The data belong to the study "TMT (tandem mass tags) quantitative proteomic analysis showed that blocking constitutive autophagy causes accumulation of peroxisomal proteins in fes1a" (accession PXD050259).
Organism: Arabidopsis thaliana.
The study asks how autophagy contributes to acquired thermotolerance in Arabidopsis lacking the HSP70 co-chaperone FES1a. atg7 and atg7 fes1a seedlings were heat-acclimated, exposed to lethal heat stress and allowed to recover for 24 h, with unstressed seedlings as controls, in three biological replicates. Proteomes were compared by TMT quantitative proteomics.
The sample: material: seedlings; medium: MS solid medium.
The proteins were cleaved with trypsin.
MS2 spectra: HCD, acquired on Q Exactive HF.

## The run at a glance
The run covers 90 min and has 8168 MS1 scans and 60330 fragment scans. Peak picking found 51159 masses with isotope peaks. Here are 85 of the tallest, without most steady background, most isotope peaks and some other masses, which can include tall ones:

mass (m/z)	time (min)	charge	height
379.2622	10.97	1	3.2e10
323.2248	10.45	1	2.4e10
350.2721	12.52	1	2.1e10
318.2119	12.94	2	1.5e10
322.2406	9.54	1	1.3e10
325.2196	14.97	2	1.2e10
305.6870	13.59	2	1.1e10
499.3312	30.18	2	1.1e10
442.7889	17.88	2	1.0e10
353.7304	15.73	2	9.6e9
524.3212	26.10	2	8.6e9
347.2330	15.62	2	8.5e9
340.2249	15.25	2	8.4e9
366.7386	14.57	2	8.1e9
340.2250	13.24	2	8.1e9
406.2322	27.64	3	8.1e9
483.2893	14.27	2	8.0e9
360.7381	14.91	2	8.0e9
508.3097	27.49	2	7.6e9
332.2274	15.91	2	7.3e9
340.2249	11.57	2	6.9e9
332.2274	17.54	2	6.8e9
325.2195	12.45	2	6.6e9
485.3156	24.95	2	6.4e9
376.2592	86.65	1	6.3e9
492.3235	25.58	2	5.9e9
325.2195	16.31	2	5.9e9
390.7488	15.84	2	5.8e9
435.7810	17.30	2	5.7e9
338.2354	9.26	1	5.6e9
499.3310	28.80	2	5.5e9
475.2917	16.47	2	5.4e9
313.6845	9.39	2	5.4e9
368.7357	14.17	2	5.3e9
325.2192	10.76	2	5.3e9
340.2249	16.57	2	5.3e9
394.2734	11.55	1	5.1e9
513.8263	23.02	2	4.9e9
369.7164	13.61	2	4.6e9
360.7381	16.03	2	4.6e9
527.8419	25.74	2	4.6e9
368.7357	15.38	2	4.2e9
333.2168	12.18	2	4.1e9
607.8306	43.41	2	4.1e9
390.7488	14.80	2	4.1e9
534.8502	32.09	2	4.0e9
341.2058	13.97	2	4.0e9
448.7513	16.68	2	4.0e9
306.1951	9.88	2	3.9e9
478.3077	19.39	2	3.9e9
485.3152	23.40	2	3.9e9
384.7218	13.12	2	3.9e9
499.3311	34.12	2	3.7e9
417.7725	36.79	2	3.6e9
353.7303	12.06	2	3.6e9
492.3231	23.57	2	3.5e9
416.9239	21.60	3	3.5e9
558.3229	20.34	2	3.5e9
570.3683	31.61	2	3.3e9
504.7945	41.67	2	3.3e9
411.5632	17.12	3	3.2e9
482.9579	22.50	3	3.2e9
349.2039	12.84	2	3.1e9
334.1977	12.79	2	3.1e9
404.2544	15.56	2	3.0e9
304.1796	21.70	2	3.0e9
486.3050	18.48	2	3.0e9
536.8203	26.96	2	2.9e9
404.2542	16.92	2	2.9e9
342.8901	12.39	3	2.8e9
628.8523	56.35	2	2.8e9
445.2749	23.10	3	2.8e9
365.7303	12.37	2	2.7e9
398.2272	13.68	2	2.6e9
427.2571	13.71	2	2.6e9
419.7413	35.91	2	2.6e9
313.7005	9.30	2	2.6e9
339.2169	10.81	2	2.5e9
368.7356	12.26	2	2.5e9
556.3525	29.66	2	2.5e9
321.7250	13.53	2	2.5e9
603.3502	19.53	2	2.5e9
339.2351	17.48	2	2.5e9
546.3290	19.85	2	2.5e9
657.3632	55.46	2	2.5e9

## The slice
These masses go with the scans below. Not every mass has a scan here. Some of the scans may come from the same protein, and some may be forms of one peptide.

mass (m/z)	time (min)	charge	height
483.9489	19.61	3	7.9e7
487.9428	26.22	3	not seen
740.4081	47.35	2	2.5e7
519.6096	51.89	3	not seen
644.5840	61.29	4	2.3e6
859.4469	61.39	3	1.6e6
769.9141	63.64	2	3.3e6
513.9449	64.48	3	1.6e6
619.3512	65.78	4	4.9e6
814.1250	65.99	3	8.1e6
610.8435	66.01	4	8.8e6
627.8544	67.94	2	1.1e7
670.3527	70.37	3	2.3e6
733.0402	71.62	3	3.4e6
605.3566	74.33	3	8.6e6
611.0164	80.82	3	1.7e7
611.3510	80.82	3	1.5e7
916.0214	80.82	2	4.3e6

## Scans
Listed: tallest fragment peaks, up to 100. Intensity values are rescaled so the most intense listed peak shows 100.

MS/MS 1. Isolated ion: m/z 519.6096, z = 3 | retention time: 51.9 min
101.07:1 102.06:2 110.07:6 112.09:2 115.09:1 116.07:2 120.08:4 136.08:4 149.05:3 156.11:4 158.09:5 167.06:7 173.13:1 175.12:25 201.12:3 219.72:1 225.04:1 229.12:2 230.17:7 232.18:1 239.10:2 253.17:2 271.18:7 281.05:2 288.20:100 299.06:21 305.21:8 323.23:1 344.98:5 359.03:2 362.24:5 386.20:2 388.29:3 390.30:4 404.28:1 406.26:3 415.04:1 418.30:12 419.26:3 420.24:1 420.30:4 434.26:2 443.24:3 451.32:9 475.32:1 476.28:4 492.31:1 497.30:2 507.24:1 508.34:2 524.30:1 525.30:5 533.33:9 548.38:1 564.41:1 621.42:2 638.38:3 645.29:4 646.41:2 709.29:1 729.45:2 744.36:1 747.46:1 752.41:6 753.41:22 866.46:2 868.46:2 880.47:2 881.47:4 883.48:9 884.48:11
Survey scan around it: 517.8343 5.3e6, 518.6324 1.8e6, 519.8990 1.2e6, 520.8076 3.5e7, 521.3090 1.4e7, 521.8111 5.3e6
Peptide call: [TMTpro]-IDITVSDAM[Oxidation]NR isolated at M+2 (0.99)
What each peak is: 175.12 = y1; 507.24 = y4; 709.29 = y6; 418.30 = b1; 533.33 = b2; 646.41 = b3; 747.46 = b4; 158.09 = y1-NH3; 443.24 = y4-CH4SO; 645.29 = y6-CH4SO; 744.36 = y7-CH4SO; 729.45 = b4-H2O; 390.30 = a1; 112.09 = imm. R-NH3; 305.21 = whole tag

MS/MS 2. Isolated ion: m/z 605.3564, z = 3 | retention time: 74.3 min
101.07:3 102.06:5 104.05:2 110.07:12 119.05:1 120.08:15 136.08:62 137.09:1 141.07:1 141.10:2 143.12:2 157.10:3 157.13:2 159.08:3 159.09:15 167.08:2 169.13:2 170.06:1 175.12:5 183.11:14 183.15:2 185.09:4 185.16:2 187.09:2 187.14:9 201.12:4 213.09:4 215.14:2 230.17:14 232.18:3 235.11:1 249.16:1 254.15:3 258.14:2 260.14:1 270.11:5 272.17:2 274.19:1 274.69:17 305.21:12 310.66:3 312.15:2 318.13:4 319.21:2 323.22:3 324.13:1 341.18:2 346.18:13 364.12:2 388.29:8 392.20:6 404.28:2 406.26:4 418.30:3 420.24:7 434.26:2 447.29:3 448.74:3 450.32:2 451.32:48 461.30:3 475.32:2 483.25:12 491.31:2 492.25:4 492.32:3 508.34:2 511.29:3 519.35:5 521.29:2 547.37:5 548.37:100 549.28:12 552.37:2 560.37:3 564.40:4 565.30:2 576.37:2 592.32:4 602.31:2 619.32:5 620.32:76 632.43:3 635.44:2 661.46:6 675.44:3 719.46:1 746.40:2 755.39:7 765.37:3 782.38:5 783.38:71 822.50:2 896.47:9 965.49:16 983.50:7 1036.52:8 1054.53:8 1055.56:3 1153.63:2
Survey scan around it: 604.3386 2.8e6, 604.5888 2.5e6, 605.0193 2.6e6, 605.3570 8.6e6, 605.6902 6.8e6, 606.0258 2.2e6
Peptide call: [TMTpro]-DEAYLSAVIPK[TMTpro] (0.99)
What each peak is: 451.32 = y1; 548.37 = y2; 274.69 = y2^2; 661.46 = y3; 420.24 = b1; 549.28 = b2; 620.32 = b3; 783.38 = b4; 896.47 = b5; 983.50 = b6; 1054.53 = b7; 602.31 = b3-H2O; 765.37 = b4-H2O; 965.49 = b6-H2O; 1036.52 = b7-H2O; 521.29 = a2; 592.32 = a3; 755.39 = a4; 141.07 = internal SA-H2O; 159.08 = internal SA; 183.11 = internal LS-H2O; 201.12 = internal LS; 235.11 = internal AY; 258.14 = internal SAV; 102.06 = imm. E; 136.08 = imm. Y; 305.21 = whole tag

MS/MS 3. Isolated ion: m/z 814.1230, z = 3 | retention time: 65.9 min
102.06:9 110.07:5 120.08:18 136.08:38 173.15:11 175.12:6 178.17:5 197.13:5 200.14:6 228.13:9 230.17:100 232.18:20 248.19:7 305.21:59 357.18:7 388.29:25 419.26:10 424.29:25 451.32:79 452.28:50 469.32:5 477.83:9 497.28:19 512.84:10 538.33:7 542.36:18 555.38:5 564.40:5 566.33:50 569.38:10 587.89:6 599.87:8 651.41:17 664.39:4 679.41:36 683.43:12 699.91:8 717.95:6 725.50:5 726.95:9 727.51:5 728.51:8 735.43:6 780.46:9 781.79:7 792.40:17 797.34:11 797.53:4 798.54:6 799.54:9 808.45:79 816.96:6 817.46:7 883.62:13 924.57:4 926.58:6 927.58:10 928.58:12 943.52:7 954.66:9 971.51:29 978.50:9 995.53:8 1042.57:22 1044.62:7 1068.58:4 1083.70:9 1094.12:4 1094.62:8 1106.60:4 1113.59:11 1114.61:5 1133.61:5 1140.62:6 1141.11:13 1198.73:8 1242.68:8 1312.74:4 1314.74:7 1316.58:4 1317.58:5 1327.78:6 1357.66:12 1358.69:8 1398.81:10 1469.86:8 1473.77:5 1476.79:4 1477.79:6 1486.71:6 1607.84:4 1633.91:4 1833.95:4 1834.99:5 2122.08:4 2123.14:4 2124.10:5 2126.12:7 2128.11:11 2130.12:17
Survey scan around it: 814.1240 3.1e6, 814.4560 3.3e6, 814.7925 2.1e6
Peptide call: [TMTpro]-FNLEYAAEDEAK[TMTpro]K[TMTpro] (0.99)
What each peak is: 451.32 = y1; 883.62 = y2; 954.66 = y3; 477.83 = y3^2; 1083.70 = y4; 542.36 = y4^2; 1198.73 = y5; 599.87 = y5^2; 1327.78 = y6; 664.39 = y6^2; 1398.81 = y7; 699.91 = y7^2; 1469.86 = y8; 735.43 = y8^2; 816.96 = y9^2; 452.28 = b1; 566.33 = b2; 679.41 = b3; 808.45 = b4; 971.51 = b5; 1113.59 = b7; 1357.66 = b9; 1486.71 = b10; 469.32 = y3-NH3^2; 424.29 = a1; 538.33 = a2; 651.41 = a3; 780.46 = a4; 943.52 = a5; 200.14 = internal NL-CO; 228.13 = internal NL; 357.18 = internal NLE; 102.06 = imm. E; 120.08 = imm. F; 136.08 = imm. Y; 305.21 = whole tag; 817.46 = y9^2+i

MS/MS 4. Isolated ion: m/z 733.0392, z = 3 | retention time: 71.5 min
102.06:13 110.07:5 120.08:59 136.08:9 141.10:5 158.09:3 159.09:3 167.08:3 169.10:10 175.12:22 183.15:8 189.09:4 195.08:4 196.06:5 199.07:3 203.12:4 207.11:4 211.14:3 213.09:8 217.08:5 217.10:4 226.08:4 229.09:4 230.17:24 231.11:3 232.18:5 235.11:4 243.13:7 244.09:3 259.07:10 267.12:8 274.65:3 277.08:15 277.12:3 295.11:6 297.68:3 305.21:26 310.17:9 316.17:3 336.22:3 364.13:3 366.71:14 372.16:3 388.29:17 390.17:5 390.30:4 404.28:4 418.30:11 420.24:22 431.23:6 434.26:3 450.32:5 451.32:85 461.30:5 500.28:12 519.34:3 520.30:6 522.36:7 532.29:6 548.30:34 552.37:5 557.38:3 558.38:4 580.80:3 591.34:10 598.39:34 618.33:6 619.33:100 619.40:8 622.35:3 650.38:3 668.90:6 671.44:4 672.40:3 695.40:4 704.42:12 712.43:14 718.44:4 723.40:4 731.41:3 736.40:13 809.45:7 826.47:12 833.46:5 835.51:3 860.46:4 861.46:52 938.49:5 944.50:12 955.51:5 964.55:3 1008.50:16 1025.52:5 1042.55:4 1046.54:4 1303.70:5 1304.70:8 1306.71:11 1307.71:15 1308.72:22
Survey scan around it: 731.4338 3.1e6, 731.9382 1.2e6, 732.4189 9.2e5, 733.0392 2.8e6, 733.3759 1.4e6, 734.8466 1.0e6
Peptide call: [TMTpro]-DQALEM[Oxidation]FSENNFK[TMTpro] (0.99)
What each peak is: 451.32 = y1; 598.39 = y2; 712.43 = y3; 826.47 = y4; 955.51 = y5; 1042.55 = y6; 420.24 = b1; 548.30 = b2; 619.33 = b3; 861.46 = b5; 1008.50 = b6; 695.40 = y3-NH3; 809.45 = y4-NH3; 938.49 = y5-NH3; 1025.52 = y6-NH3; 944.50 = b6-CH4SO; 520.30 = a2; 591.34 = a3; 833.46 = a5; 189.09 = internal SE-CO; 199.07 = internal SE-H2O; 207.11 = internal FS-CO; 217.08 = internal SE; 217.10 = internal FS-H2O; 226.08 = internal EN-H2O; 229.09 = internal NN; 235.11 = internal FS; 243.13 = internal LE; 244.09 = internal EN; 259.07 = internal EM[Oxidation]-H2O; 267.12 = internal M[Oxidation]F-CO; 277.08 = internal EM[Oxidation]; 295.11 = internal M[Oxidation]F; 372.16 = internal LEM[Oxidation]-H2O; 390.17 = internal LEM[Oxidation]; 102.06 = imm. E; 120.08 = imm. F; 305.21 = whole tag

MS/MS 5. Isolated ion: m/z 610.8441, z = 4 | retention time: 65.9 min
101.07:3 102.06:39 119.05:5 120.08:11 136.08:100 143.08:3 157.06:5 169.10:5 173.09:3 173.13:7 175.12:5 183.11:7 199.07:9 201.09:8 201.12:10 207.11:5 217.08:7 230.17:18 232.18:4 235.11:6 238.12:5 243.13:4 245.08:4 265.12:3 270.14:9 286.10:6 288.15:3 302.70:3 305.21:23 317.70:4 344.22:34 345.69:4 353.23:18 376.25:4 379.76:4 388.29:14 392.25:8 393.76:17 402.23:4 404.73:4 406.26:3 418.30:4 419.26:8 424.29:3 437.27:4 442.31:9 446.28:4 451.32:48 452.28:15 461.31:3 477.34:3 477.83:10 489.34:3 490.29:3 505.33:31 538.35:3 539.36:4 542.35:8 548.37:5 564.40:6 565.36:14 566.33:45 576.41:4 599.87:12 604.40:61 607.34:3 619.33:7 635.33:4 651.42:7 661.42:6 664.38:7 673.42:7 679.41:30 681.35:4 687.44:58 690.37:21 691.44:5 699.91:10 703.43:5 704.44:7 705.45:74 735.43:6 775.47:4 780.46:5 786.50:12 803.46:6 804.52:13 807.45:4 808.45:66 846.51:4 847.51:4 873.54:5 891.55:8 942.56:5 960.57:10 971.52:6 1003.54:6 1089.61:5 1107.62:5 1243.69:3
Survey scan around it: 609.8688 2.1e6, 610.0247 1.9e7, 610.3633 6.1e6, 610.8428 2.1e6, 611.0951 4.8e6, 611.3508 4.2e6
The same neutral mass as scan 3, in a different charge state and at about the same time. Shared peaks include that scan's b4, b5, y1, y3^2, y4^2, y5^2, y7^2 and y8^2.
Peptide call: [TMTpro]-FNLEYAAEDEAK[TMTpro]K[TMTpro] (0.99)
What each peak is: 451.32 = y1; 442.31 = y2^2; 477.83 = y3^2; 542.35 = y4^2; 599.87 = y5^2; 699.91 = y7^2; 735.43 = y8^2; 452.28 = b1; 566.33 = b2; 679.41 = b3; 808.45 = b4; 971.52 = b5; 424.29 = a1; 651.42 = a3; 780.46 = a4; 102.06 = imm. E; 120.08 = imm. F; 136.08 = imm. Y; 305.21 = whole tag

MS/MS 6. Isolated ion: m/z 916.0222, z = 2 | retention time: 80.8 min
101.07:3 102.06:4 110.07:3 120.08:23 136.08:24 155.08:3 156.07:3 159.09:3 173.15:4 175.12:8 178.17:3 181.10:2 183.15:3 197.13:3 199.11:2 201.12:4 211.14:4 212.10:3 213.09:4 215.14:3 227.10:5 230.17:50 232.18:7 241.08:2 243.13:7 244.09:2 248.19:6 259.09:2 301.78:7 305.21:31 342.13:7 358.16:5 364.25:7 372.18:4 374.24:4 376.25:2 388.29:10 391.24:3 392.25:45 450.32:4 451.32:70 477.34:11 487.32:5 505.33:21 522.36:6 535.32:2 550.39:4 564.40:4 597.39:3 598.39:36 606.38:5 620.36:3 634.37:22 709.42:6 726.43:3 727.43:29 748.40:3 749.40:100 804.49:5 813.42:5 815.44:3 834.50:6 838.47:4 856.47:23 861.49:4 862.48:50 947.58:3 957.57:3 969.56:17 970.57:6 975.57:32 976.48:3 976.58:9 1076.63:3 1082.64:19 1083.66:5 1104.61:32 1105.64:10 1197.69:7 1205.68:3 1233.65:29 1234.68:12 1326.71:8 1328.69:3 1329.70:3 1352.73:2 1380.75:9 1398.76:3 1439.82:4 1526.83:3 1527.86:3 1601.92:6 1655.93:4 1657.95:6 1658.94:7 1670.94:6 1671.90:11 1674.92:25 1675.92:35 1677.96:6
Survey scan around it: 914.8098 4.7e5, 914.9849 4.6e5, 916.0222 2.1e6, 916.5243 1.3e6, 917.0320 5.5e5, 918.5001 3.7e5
Peptide call: [TMTpro]-SIEDLLEEFK[TMTpro] (0.99)
What each peak is: 451.32 = y1; 598.39 = y2; 727.43 = y3; 856.47 = y4; 969.56 = y5; 1082.64 = y6; 1326.71 = y8; 392.25 = b1; 505.33 = b2; 634.37 = b3; 749.40 = b4; 862.48 = b5; 975.57 = b6; 1104.61 = b7; 1233.65 = b8; 709.42 = y3-H2O; 838.47 = y4-H2O; 487.32 = b2-H2O; 364.25 = a1; 477.34 = a2; 606.38 = a3; 947.58 = a6; 215.14 = internal IE-CO; 241.08 = internal EE-H2O; 243.13 = internal IE; 259.09 = internal EE; 358.16 = internal IED; 372.18 = internal LEE; 102.06 = imm. E; 120.08 = imm. F; 305.21 = whole tag

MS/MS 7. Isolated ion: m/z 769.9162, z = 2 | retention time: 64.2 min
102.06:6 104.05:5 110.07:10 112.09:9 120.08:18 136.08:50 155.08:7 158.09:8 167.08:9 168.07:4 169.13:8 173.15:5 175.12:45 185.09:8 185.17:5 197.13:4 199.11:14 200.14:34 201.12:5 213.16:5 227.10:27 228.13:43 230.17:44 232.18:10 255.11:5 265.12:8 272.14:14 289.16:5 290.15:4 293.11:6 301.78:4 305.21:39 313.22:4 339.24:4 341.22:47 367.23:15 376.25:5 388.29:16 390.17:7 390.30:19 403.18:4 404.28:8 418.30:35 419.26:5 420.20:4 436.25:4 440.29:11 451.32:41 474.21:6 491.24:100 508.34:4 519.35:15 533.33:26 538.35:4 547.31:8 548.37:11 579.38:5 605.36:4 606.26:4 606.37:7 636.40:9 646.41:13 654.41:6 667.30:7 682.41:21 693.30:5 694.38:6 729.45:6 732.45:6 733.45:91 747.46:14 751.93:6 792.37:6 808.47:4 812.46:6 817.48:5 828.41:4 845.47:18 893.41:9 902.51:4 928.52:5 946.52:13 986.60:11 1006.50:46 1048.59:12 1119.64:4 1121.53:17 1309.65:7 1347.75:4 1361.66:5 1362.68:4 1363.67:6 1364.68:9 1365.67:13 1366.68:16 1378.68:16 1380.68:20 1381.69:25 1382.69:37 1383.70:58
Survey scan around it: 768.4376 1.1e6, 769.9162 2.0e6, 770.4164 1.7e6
Peptide call: [TMTpro]-IDITVSDAMNR (0.99)
What each peak is: 175.12 = y1; 289.16 = y2; 420.20 = y3; 491.24 = y4; 606.26 = y5; 693.30 = y6; 792.37 = y7; 893.41 = y8; 1006.50 = y9; 1121.53 = y10; 418.30 = b1; 533.33 = b2; 646.41 = b3; 747.46 = b4; 1048.59 = b7; 158.09 = y1-NH3; 272.14 = y2-NH3; 403.18 = y3-NH3; 474.21 = y4-NH3; 729.45 = b4-H2O; 390.30 = a1; 104.05 = imm. M; 112.09 = imm. R-NH3; 305.21 = whole tag

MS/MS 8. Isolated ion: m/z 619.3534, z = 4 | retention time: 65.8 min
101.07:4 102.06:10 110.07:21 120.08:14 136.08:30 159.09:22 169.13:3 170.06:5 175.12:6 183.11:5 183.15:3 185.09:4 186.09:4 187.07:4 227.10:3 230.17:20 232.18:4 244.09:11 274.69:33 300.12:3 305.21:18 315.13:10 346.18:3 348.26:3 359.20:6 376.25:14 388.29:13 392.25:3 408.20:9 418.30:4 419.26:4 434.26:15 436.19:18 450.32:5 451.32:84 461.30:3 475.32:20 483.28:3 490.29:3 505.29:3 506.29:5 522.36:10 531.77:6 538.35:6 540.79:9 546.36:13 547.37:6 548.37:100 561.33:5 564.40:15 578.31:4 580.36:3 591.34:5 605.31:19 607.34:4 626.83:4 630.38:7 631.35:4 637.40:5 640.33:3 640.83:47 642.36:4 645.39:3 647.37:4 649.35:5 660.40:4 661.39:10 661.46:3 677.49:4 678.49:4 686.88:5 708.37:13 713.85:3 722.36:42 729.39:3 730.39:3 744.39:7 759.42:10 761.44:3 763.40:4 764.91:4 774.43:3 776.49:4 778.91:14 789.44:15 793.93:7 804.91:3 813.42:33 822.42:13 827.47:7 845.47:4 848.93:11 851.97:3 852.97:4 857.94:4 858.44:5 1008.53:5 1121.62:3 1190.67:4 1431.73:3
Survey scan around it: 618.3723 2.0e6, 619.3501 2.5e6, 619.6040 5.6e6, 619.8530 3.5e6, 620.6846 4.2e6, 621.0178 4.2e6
Compared with scan 2, the neutral mass is about 660.34 Da heavier. Shared peaks include scan 2's y1, y2, y2^2 and y3.
Peptide call: [Acetyl]-AANHPK[TMTpro]DEAYLSAVIPK[TMTpro] (0.99)
What each peak is: 451.32 = y1; 548.37 = y2; 274.69 = y2^2; 661.46 = y3; 185.09 = b2; 436.19 = b4; 483.28 = b6^2; 540.79 = b7^2; 605.31 = b8^2; 640.83 = b9^2; 722.36 = b10^2; 778.91 = b11^2; 822.42 = b12^2; 857.94 = b13^2; 713.85 = b10-NH3^2; 813.42 = b12-H2O^2; 848.93 = b13-H2O^2; 408.20 = a4; 186.09 = internal AN; 645.39 = internal PK[TMTpro]D; 774.43 = internal PK[TMTpro]DE; 845.47 = internal PK[TMTpro]DEA; 1008.53 = internal PK[TMTpro]DEAY; 102.06 = imm. E; 110.07 = imm. H; 136.08 = imm. Y; 305.21 = whole tag; 858.44 = b13^2+i

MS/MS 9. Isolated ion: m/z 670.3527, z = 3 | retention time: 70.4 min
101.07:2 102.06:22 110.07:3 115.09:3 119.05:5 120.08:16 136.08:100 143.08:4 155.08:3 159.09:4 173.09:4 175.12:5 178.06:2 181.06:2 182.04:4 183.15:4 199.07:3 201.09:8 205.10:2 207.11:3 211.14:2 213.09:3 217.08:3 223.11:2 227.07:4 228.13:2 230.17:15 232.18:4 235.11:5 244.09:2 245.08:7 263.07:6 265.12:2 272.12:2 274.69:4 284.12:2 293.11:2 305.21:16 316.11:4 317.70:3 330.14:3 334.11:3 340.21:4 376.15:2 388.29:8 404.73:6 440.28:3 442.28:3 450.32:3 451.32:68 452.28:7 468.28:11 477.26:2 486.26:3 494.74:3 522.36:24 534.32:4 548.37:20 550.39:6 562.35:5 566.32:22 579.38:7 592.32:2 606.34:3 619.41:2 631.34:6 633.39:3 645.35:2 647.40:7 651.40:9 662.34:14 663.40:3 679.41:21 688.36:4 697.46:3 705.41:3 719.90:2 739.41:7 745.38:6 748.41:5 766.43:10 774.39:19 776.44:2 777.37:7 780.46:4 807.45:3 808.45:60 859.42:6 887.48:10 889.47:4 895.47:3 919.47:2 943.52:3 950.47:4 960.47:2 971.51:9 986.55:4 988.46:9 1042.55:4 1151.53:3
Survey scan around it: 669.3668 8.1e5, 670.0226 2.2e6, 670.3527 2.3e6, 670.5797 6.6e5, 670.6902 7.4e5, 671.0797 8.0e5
Peptide call: [TMTpro]-FNLEYAAEDEAK[TMTpro] isolated at M+1 (0.99)
What each peak is: 451.32 = y1; 522.36 = y2; 651.40 = y3; 766.43 = y4; 895.47 = y5; 452.28 = b1; 566.32 = b2; 679.41 = b3; 808.45 = b4; 971.51 = b5; 1042.55 = b6; 633.39 = y3-H2O; 748.41 = y4-H2O; 780.46 = a4; 943.52 = a5; 115.09 = internal AA-CO; 143.08 = internal AA; 173.09 = internal AE-CO; 201.09 = internal AE; 207.11 = internal YA-CO; 217.08 = internal ED-CO; 227.07 = internal ED-H2O; 228.13 = internal NL; 235.11 = internal YA; 245.08 = internal ED; 265.12 = internal EY-CO; 272.12 = internal AAE; 293.11 = internal EY; 316.11 = internal AED; 102.06 = imm. E; 120.08 = imm. F; 136.08 = imm. Y; 305.21 = whole tag

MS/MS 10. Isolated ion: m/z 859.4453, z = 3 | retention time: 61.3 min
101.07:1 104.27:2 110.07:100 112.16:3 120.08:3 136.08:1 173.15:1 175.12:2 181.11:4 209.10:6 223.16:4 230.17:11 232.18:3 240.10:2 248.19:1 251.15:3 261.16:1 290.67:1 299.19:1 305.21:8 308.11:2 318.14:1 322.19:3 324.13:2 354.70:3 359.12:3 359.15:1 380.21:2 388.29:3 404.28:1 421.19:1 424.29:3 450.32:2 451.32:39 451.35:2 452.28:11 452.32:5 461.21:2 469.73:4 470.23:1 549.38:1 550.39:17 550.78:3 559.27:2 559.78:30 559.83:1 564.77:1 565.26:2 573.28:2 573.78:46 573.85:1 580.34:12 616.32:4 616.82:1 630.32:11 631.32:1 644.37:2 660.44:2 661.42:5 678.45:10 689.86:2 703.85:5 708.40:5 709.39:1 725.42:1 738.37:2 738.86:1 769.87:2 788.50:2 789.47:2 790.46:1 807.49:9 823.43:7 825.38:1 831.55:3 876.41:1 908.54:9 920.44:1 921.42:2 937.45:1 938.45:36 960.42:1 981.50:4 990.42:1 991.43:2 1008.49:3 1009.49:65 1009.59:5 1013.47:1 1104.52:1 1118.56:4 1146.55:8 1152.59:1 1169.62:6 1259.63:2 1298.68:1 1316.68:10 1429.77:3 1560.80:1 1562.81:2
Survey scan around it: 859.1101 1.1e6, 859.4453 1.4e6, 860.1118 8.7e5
Peptide call: [TMTpro]-FQQDDAHIFC[Carbamidomethyl]TTEQVK[TMTpro] isolated at M+1 (0.99)
What each peak is: 451.32 = y1; 550.39 = y2; 678.45 = y3; 807.49 = y4; 908.54 = y5; 1009.59 = y6; 1169.62 = y7; 1316.68 = y8; 1429.77 = y9; 580.34 = b2; 708.40 = b3; 823.43 = b4; 938.45 = b5; 1009.49 = b6; 1146.55 = b7; 573.78 = b7^2; 1259.63 = b8; 630.32 = b8^2; 703.85 = b9^2; 1013.47 = b14^2; 660.44 = y3-H2O; 661.42 = y3-NH3; 789.47 = y4-H2O; 790.46 = y4-NH3; 1152.59 = y7-NH3; 1298.68 = y8-H2O; 920.44 = b5-H2O; 921.42 = b5-NH3; 565.26 = b7-NH3^2; 825.38 = b11-H2O^2; 876.41 = b12-NH3^2; 424.29 = a1; 981.50 = a6; 1118.56 = a7; 181.11 = internal AH-CO; 209.10 = internal AH; 223.16 = internal HI-CO; 251.15 = internal HI; 261.16 = internal IF; 308.11 = internal FC[Carbamidomethyl]; 322.19 = internal AHI; 324.13 = internal DAH; 359.12 = internal QDD; 359.15 = internal TEQ; 101.07 = imm. Q; 110.07 = imm. H; 120.08 = imm. F; 305.21 = whole tag

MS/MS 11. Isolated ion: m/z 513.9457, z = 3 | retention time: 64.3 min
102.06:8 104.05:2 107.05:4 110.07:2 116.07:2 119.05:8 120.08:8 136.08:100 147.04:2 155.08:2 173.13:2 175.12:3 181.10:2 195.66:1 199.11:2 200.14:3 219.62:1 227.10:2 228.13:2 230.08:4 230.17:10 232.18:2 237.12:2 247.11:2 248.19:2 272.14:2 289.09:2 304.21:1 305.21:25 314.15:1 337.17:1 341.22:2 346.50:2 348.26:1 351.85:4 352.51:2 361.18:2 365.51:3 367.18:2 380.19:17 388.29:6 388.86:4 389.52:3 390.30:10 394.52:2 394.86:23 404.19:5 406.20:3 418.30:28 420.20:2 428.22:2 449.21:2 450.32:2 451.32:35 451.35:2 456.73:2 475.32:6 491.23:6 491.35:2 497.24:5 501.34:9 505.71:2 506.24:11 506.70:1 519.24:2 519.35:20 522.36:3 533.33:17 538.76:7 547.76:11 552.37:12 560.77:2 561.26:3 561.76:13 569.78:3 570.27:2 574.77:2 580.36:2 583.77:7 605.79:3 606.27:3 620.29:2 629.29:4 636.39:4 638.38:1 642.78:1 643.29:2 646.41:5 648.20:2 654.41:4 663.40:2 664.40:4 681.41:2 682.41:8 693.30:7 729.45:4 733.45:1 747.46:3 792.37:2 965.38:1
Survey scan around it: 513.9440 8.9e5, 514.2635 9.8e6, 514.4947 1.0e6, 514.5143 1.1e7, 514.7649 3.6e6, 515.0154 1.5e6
Peptide call: [TMTpro]-IDITVSDAMNR isolated at M+1 (0.99)
What each peak is: 175.12 = y1; 420.20 = y3; 606.27 = y5; 693.30 = y6; 792.37 = y7; 561.26 = y10^2; 418.30 = b1; 533.33 = b2; 646.41 = b3; 747.46 = b4; 272.14 = y2-NH3; 729.45 = b4-H2O; 390.30 = a1; 104.05 = imm. M; 305.21 = whole tag; 561.76 = y10^2+i

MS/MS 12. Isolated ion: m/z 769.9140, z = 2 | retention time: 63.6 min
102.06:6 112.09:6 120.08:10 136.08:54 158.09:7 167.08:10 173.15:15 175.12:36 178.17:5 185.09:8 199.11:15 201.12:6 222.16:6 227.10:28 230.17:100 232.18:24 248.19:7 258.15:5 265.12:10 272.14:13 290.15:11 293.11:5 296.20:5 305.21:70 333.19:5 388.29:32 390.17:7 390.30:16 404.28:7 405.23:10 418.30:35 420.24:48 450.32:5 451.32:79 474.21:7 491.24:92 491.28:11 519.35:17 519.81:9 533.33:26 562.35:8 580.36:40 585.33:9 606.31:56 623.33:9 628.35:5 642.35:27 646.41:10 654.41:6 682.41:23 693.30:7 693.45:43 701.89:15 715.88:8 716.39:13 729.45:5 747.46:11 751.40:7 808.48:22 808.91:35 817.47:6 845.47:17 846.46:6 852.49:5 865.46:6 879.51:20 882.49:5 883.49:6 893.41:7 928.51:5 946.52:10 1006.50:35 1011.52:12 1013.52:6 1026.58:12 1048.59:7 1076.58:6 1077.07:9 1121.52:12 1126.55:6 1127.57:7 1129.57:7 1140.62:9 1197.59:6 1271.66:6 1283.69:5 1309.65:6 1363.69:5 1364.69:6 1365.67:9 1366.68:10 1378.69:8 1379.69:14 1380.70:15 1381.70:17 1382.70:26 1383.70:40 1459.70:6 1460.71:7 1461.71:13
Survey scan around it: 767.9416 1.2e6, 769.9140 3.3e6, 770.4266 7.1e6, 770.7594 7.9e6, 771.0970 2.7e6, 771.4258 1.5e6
The same precursor as scan 7. The peaks in common include that scan's b4, b7, y1, y4, y6, y8, y9 and y10.
Peptide call: [TMTpro]-IDITVSDAMNR (0.99)
What each peak is: 175.12 = y1; 491.24 = y4; 693.30 = y6; 893.41 = y8; 1006.50 = y9; 1121.52 = y10; 418.30 = b1; 533.33 = b2; 646.41 = b3; 747.46 = b4; 1048.59 = b7; 158.09 = y1-NH3; 272.14 = y2-NH3; 474.21 = y4-NH3; 729.45 = b4-H2O; 390.30 = a1; 112.09 = imm. R-NH3; 305.21 = whole tag
Further peaks fit a co-eluting peptide: [TMTpro]-DADK[TMTpro]MNFADIEK[TMTpro] [z=3] - 451.32 = y1; 491.28 = b2; 580.36 = y2; 606.31 = b3; 693.45 = y3; 808.48 = y4; 879.51 = y5; 1026.58 = y6; 1140.62 = y7; 1271.66 = y8; 1283.69 = b6

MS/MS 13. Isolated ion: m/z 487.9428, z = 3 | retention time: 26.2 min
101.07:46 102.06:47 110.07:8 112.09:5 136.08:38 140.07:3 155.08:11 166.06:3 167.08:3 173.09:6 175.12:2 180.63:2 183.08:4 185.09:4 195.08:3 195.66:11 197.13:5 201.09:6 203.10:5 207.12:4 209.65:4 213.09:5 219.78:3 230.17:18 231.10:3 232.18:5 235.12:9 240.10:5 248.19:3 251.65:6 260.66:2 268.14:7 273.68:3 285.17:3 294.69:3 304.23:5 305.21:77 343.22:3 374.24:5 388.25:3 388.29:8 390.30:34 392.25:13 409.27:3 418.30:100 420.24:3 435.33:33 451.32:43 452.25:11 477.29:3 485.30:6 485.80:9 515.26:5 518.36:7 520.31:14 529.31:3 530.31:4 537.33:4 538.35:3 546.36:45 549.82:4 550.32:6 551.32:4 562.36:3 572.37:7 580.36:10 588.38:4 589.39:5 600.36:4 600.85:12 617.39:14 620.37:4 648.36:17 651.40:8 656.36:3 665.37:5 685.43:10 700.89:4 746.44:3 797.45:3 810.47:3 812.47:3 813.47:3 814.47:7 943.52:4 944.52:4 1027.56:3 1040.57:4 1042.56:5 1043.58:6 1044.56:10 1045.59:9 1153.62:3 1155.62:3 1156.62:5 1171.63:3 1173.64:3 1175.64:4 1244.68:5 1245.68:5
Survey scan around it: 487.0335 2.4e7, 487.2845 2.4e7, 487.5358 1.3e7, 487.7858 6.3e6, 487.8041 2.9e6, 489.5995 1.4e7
Peptide call: [TMTpro]-SQQYAEK[TMTpro] (0.99)
What each peak is: 451.32 = y1; 580.36 = y2; 651.40 = y3; 392.25 = b1; 520.31 = b2; 648.36 = b3; 562.36 = y2-H2O; 620.37 = a3; 101.07 = imm. Q; 102.06 = imm. E; 136.08 = imm. Y; 305.21 = whole tag

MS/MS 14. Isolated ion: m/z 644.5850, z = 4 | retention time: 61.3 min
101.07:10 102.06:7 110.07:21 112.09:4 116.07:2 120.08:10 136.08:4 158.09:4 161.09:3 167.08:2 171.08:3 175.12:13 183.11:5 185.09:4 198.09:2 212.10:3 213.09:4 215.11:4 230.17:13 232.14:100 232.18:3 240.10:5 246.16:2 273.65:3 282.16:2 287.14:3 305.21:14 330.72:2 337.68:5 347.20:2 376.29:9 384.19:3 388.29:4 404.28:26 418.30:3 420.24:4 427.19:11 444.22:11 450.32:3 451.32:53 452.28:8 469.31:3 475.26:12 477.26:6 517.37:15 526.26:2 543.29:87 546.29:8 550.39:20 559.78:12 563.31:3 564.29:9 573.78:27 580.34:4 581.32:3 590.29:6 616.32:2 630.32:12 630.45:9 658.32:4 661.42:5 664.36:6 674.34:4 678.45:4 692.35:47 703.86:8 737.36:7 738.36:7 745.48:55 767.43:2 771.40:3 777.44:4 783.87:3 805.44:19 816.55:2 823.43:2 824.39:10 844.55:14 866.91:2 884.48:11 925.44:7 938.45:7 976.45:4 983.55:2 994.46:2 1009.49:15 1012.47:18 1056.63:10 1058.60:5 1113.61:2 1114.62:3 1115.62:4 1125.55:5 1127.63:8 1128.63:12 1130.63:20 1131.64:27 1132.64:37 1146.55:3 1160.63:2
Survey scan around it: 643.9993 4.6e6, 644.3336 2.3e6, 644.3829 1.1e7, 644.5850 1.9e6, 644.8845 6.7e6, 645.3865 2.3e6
Peptide call: [TMTpro]-FQQDDAHIFC[Carbamidomethyl]TTEQVK[TMTpro] (0.99)
What each peak is: 451.32 = y1; 550.39 = y2; 678.45 = y3; 452.28 = b1; 580.34 = b2; 823.43 = b4; 938.45 = b5; 1009.49 = b6; 1146.55 = b7; 573.78 = b7^2; 630.32 = b8^2; 703.86 = b9^2; 783.87 = b10^2; 661.42 = y3-NH3; 563.31 = b2-NH3; 101.07 = imm. Q; 102.06 = imm. E; 110.07 = imm. H; 120.08 = imm. F; 305.21 = whole tag
Further peaks fit a co-eluting peptide: [TMTpro]-DGSQLLSTSFDQTAR [z=3] - 175.12 = y1; 246.16 = y2; 347.20 = y3; 475.26 = y4; 477.26 = b2; 564.29 = b3; 590.29 = y5; 692.35 = b4; 737.36 = y6; 805.44 = b5; 824.39 = y7; 925.44 = y8; 1012.47 = y9; 1125.55 = y10

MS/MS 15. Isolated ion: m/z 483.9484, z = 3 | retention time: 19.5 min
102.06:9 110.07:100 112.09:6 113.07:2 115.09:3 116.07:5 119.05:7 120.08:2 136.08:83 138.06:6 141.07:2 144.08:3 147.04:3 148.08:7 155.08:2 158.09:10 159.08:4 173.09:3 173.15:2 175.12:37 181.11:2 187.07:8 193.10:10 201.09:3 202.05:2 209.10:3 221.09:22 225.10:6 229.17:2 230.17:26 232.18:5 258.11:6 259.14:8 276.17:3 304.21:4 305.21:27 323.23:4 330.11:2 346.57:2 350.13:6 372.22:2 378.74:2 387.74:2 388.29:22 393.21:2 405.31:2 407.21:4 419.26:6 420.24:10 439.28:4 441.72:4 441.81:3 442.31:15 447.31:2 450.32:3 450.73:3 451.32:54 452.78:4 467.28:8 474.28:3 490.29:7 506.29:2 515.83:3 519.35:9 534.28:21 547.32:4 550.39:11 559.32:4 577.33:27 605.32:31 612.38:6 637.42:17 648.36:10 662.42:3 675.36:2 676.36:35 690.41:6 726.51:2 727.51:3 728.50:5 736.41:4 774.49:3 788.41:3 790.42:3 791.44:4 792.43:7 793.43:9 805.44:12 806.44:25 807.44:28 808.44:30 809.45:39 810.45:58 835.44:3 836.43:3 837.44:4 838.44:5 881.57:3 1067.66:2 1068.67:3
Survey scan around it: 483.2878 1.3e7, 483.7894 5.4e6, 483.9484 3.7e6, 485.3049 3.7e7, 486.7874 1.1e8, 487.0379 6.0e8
Peptide call: [TMTpro]-DNAAHSVK[TMTpro] (0.99)
What each peak is: 451.32 = y1; 550.39 = y2; 637.42 = y3; 774.49 = y4; 387.74 = y4^2; 420.24 = b1; 534.28 = b2; 605.32 = b3; 676.36 = b4; 407.21 = b5^2; 450.73 = b6^2; 378.74 = y4-H2O^2; 441.72 = b6-H2O^2; 506.29 = a2; 577.33 = a3; 648.36 = a4; 110.07 = imm. H; 305.21 = whole tag

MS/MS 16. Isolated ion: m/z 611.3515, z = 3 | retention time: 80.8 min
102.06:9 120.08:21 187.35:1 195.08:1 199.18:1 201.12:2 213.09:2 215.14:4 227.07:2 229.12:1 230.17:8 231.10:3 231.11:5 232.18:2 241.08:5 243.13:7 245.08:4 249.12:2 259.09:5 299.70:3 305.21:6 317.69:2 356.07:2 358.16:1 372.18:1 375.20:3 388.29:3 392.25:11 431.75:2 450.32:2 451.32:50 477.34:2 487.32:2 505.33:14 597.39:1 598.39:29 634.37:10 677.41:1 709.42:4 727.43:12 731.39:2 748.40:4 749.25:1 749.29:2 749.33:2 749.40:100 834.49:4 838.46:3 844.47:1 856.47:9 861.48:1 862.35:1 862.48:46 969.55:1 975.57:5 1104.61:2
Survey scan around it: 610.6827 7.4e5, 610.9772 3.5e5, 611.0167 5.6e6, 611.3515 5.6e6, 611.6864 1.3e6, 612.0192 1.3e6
Peptide call: [TMTpro]-SIEDLLEEFK[TMTpro] isolated at M+1 (0.99)
What each peak is: 451.32 = y1; 598.39 = y2; 299.70 = y2^2; 727.43 = y3; 856.47 = y4; 969.55 = y5; 392.25 = b1; 505.33 = b2; 634.37 = b3; 749.40 = b4; 862.48 = b5; 975.57 = b6; 1104.61 = b7; 709.42 = y3-H2O; 838.46 = y4-H2O; 487.32 = b2-H2O; 731.39 = b4-H2O; 844.47 = b5-H2O; 477.34 = a2; 834.49 = a5; 201.12 = internal DL-CO; 215.14 = internal IE-CO; 227.07 = internal ED-H2O; 229.12 = internal DL; 231.10 = internal EE-CO; 241.08 = internal EE-H2O; 243.13 = internal IE; 245.08 = internal ED; 259.09 = internal EE; 358.16 = internal IED; 372.18 = internal LEE; 102.06 = imm. E; 120.08 = imm. F; 305.21 = whole tag

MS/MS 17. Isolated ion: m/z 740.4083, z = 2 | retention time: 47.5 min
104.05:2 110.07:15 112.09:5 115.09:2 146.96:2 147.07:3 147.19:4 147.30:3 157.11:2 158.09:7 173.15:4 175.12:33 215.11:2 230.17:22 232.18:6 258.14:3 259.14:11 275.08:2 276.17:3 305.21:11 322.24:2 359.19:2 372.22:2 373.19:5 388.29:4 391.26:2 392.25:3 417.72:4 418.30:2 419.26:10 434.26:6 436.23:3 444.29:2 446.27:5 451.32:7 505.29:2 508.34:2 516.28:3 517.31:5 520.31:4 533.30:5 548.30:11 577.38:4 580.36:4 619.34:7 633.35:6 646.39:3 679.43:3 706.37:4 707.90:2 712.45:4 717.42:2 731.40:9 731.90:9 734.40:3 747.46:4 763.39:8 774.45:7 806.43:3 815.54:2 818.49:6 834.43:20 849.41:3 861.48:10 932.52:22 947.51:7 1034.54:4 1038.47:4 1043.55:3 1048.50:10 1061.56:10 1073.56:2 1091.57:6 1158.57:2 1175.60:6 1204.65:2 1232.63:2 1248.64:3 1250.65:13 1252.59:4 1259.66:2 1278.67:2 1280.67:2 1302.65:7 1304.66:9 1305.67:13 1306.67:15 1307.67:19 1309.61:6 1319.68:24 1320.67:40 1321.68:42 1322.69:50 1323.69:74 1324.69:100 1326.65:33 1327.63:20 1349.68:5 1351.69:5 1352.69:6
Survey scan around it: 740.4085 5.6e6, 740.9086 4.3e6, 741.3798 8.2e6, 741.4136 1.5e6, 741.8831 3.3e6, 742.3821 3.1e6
Peptide call: [TMTpro]-NEASGALSGLTR (0.99)
What each peak is: 175.12 = y1; 276.17 = y2; 446.27 = y4; 533.30 = y5; 646.39 = y6; 717.42 = y7; 774.45 = y8; 861.48 = y9; 932.52 = y10; 1061.56 = y11; 419.26 = b1; 548.30 = b2; 619.34 = b3; 706.37 = b4; 763.39 = b5; 834.43 = b6; 947.51 = b7; 1034.54 = b8; 1091.57 = b9; 1204.65 = b10; 157.11 = y1-H2O; 158.09 = y1-NH3; 259.14 = y2-NH3; 372.22 = y3-NH3; 516.28 = y5-NH3; 1043.55 = y11-H2O; 1073.56 = b9-H2O; 391.26 = a1; 520.31 = a2; 806.43 = a6; 731.40 = precursor-H2O^2; 731.90 = precursor-NH3^2; 258.14 = internal LSG; 359.19 = internal SGLT; 112.09 = imm. R-NH3; 305.21 = whole tag
Further peaks fit a co-eluting peptide: [TMTpro]-EAQMC[Carbamidomethyl]NVLGR [z=2] - 444.29 = y4; 505.29 = b2; 633.35 = b3; 849.41 = y7; 1038.47 = b6; 1048.50 = y9

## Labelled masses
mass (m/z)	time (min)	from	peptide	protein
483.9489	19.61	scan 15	[TMTpro]-DNAAHSVK[TMTpro]	THRRS
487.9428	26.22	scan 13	[TMTpro]-SQQYAEK[TMTpro]	THRRS
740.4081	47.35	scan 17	[TMTpro]-NEASGALSGLTR	THRRS
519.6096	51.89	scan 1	[TMTpro]-IDITVSDAM[Oxidation]NR isolated at M+2	THRRS
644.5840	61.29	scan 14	[TMTpro]-FQQDDAHIFC[Carbamidomethyl]TTEQVK[TMTpro]	THRRS
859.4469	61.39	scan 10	[TMTpro]-FQQDDAHIFC[Carbamidomethyl]TTEQVK[TMTpro] isolated at M+1	THRRS
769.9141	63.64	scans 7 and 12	[TMTpro]-IDITVSDAMNR	THRRS
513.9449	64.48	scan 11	[TMTpro]-IDITVSDAMNR isolated at M+1	THRRS
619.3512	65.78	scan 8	[Acetyl]-AANHPK[TMTpro]DEAYLSAVIPK[TMTpro]	THRRS
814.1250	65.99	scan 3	[TMTpro]-FNLEYAAEDEAK[TMTpro]K[TMTpro]	THRRS
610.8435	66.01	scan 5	[TMTpro]-FNLEYAAEDEAK[TMTpro]K[TMTpro]	THRRS
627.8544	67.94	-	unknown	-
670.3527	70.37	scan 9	[TMTpro]-FNLEYAAEDEAK[TMTpro] isolated at M+1	THRRS
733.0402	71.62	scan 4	[TMTpro]-DQALEM[Oxidation]FSENNFK[TMTpro]	THRRS
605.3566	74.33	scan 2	[TMTpro]-DEAYLSAVIPK[TMTpro]	THRRS
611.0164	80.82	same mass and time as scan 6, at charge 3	[TMTpro]-SIEDLLEEFK[TMTpro]	THRRS
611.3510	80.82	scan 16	[TMTpro]-SIEDLLEEFK[TMTpro] isolated at M+1	THRRS
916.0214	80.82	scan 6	[TMTpro]-SIEDLLEEFK[TMTpro]	THRRS

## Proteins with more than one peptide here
- Scans 1, 2, 3, 4, 5, 6, 7, 8, 9, 10, 11, 12, 13, 14, 15, 16 and 17: 11 peptides of Threonine--tRNA ligase, mitochondrial 1 (THRRS, O04630). These scans cover residues 35-51, 218-230, 437-448, 452-467, 538-548, 565-577, 624-630 and 685-702 of its 709 residues.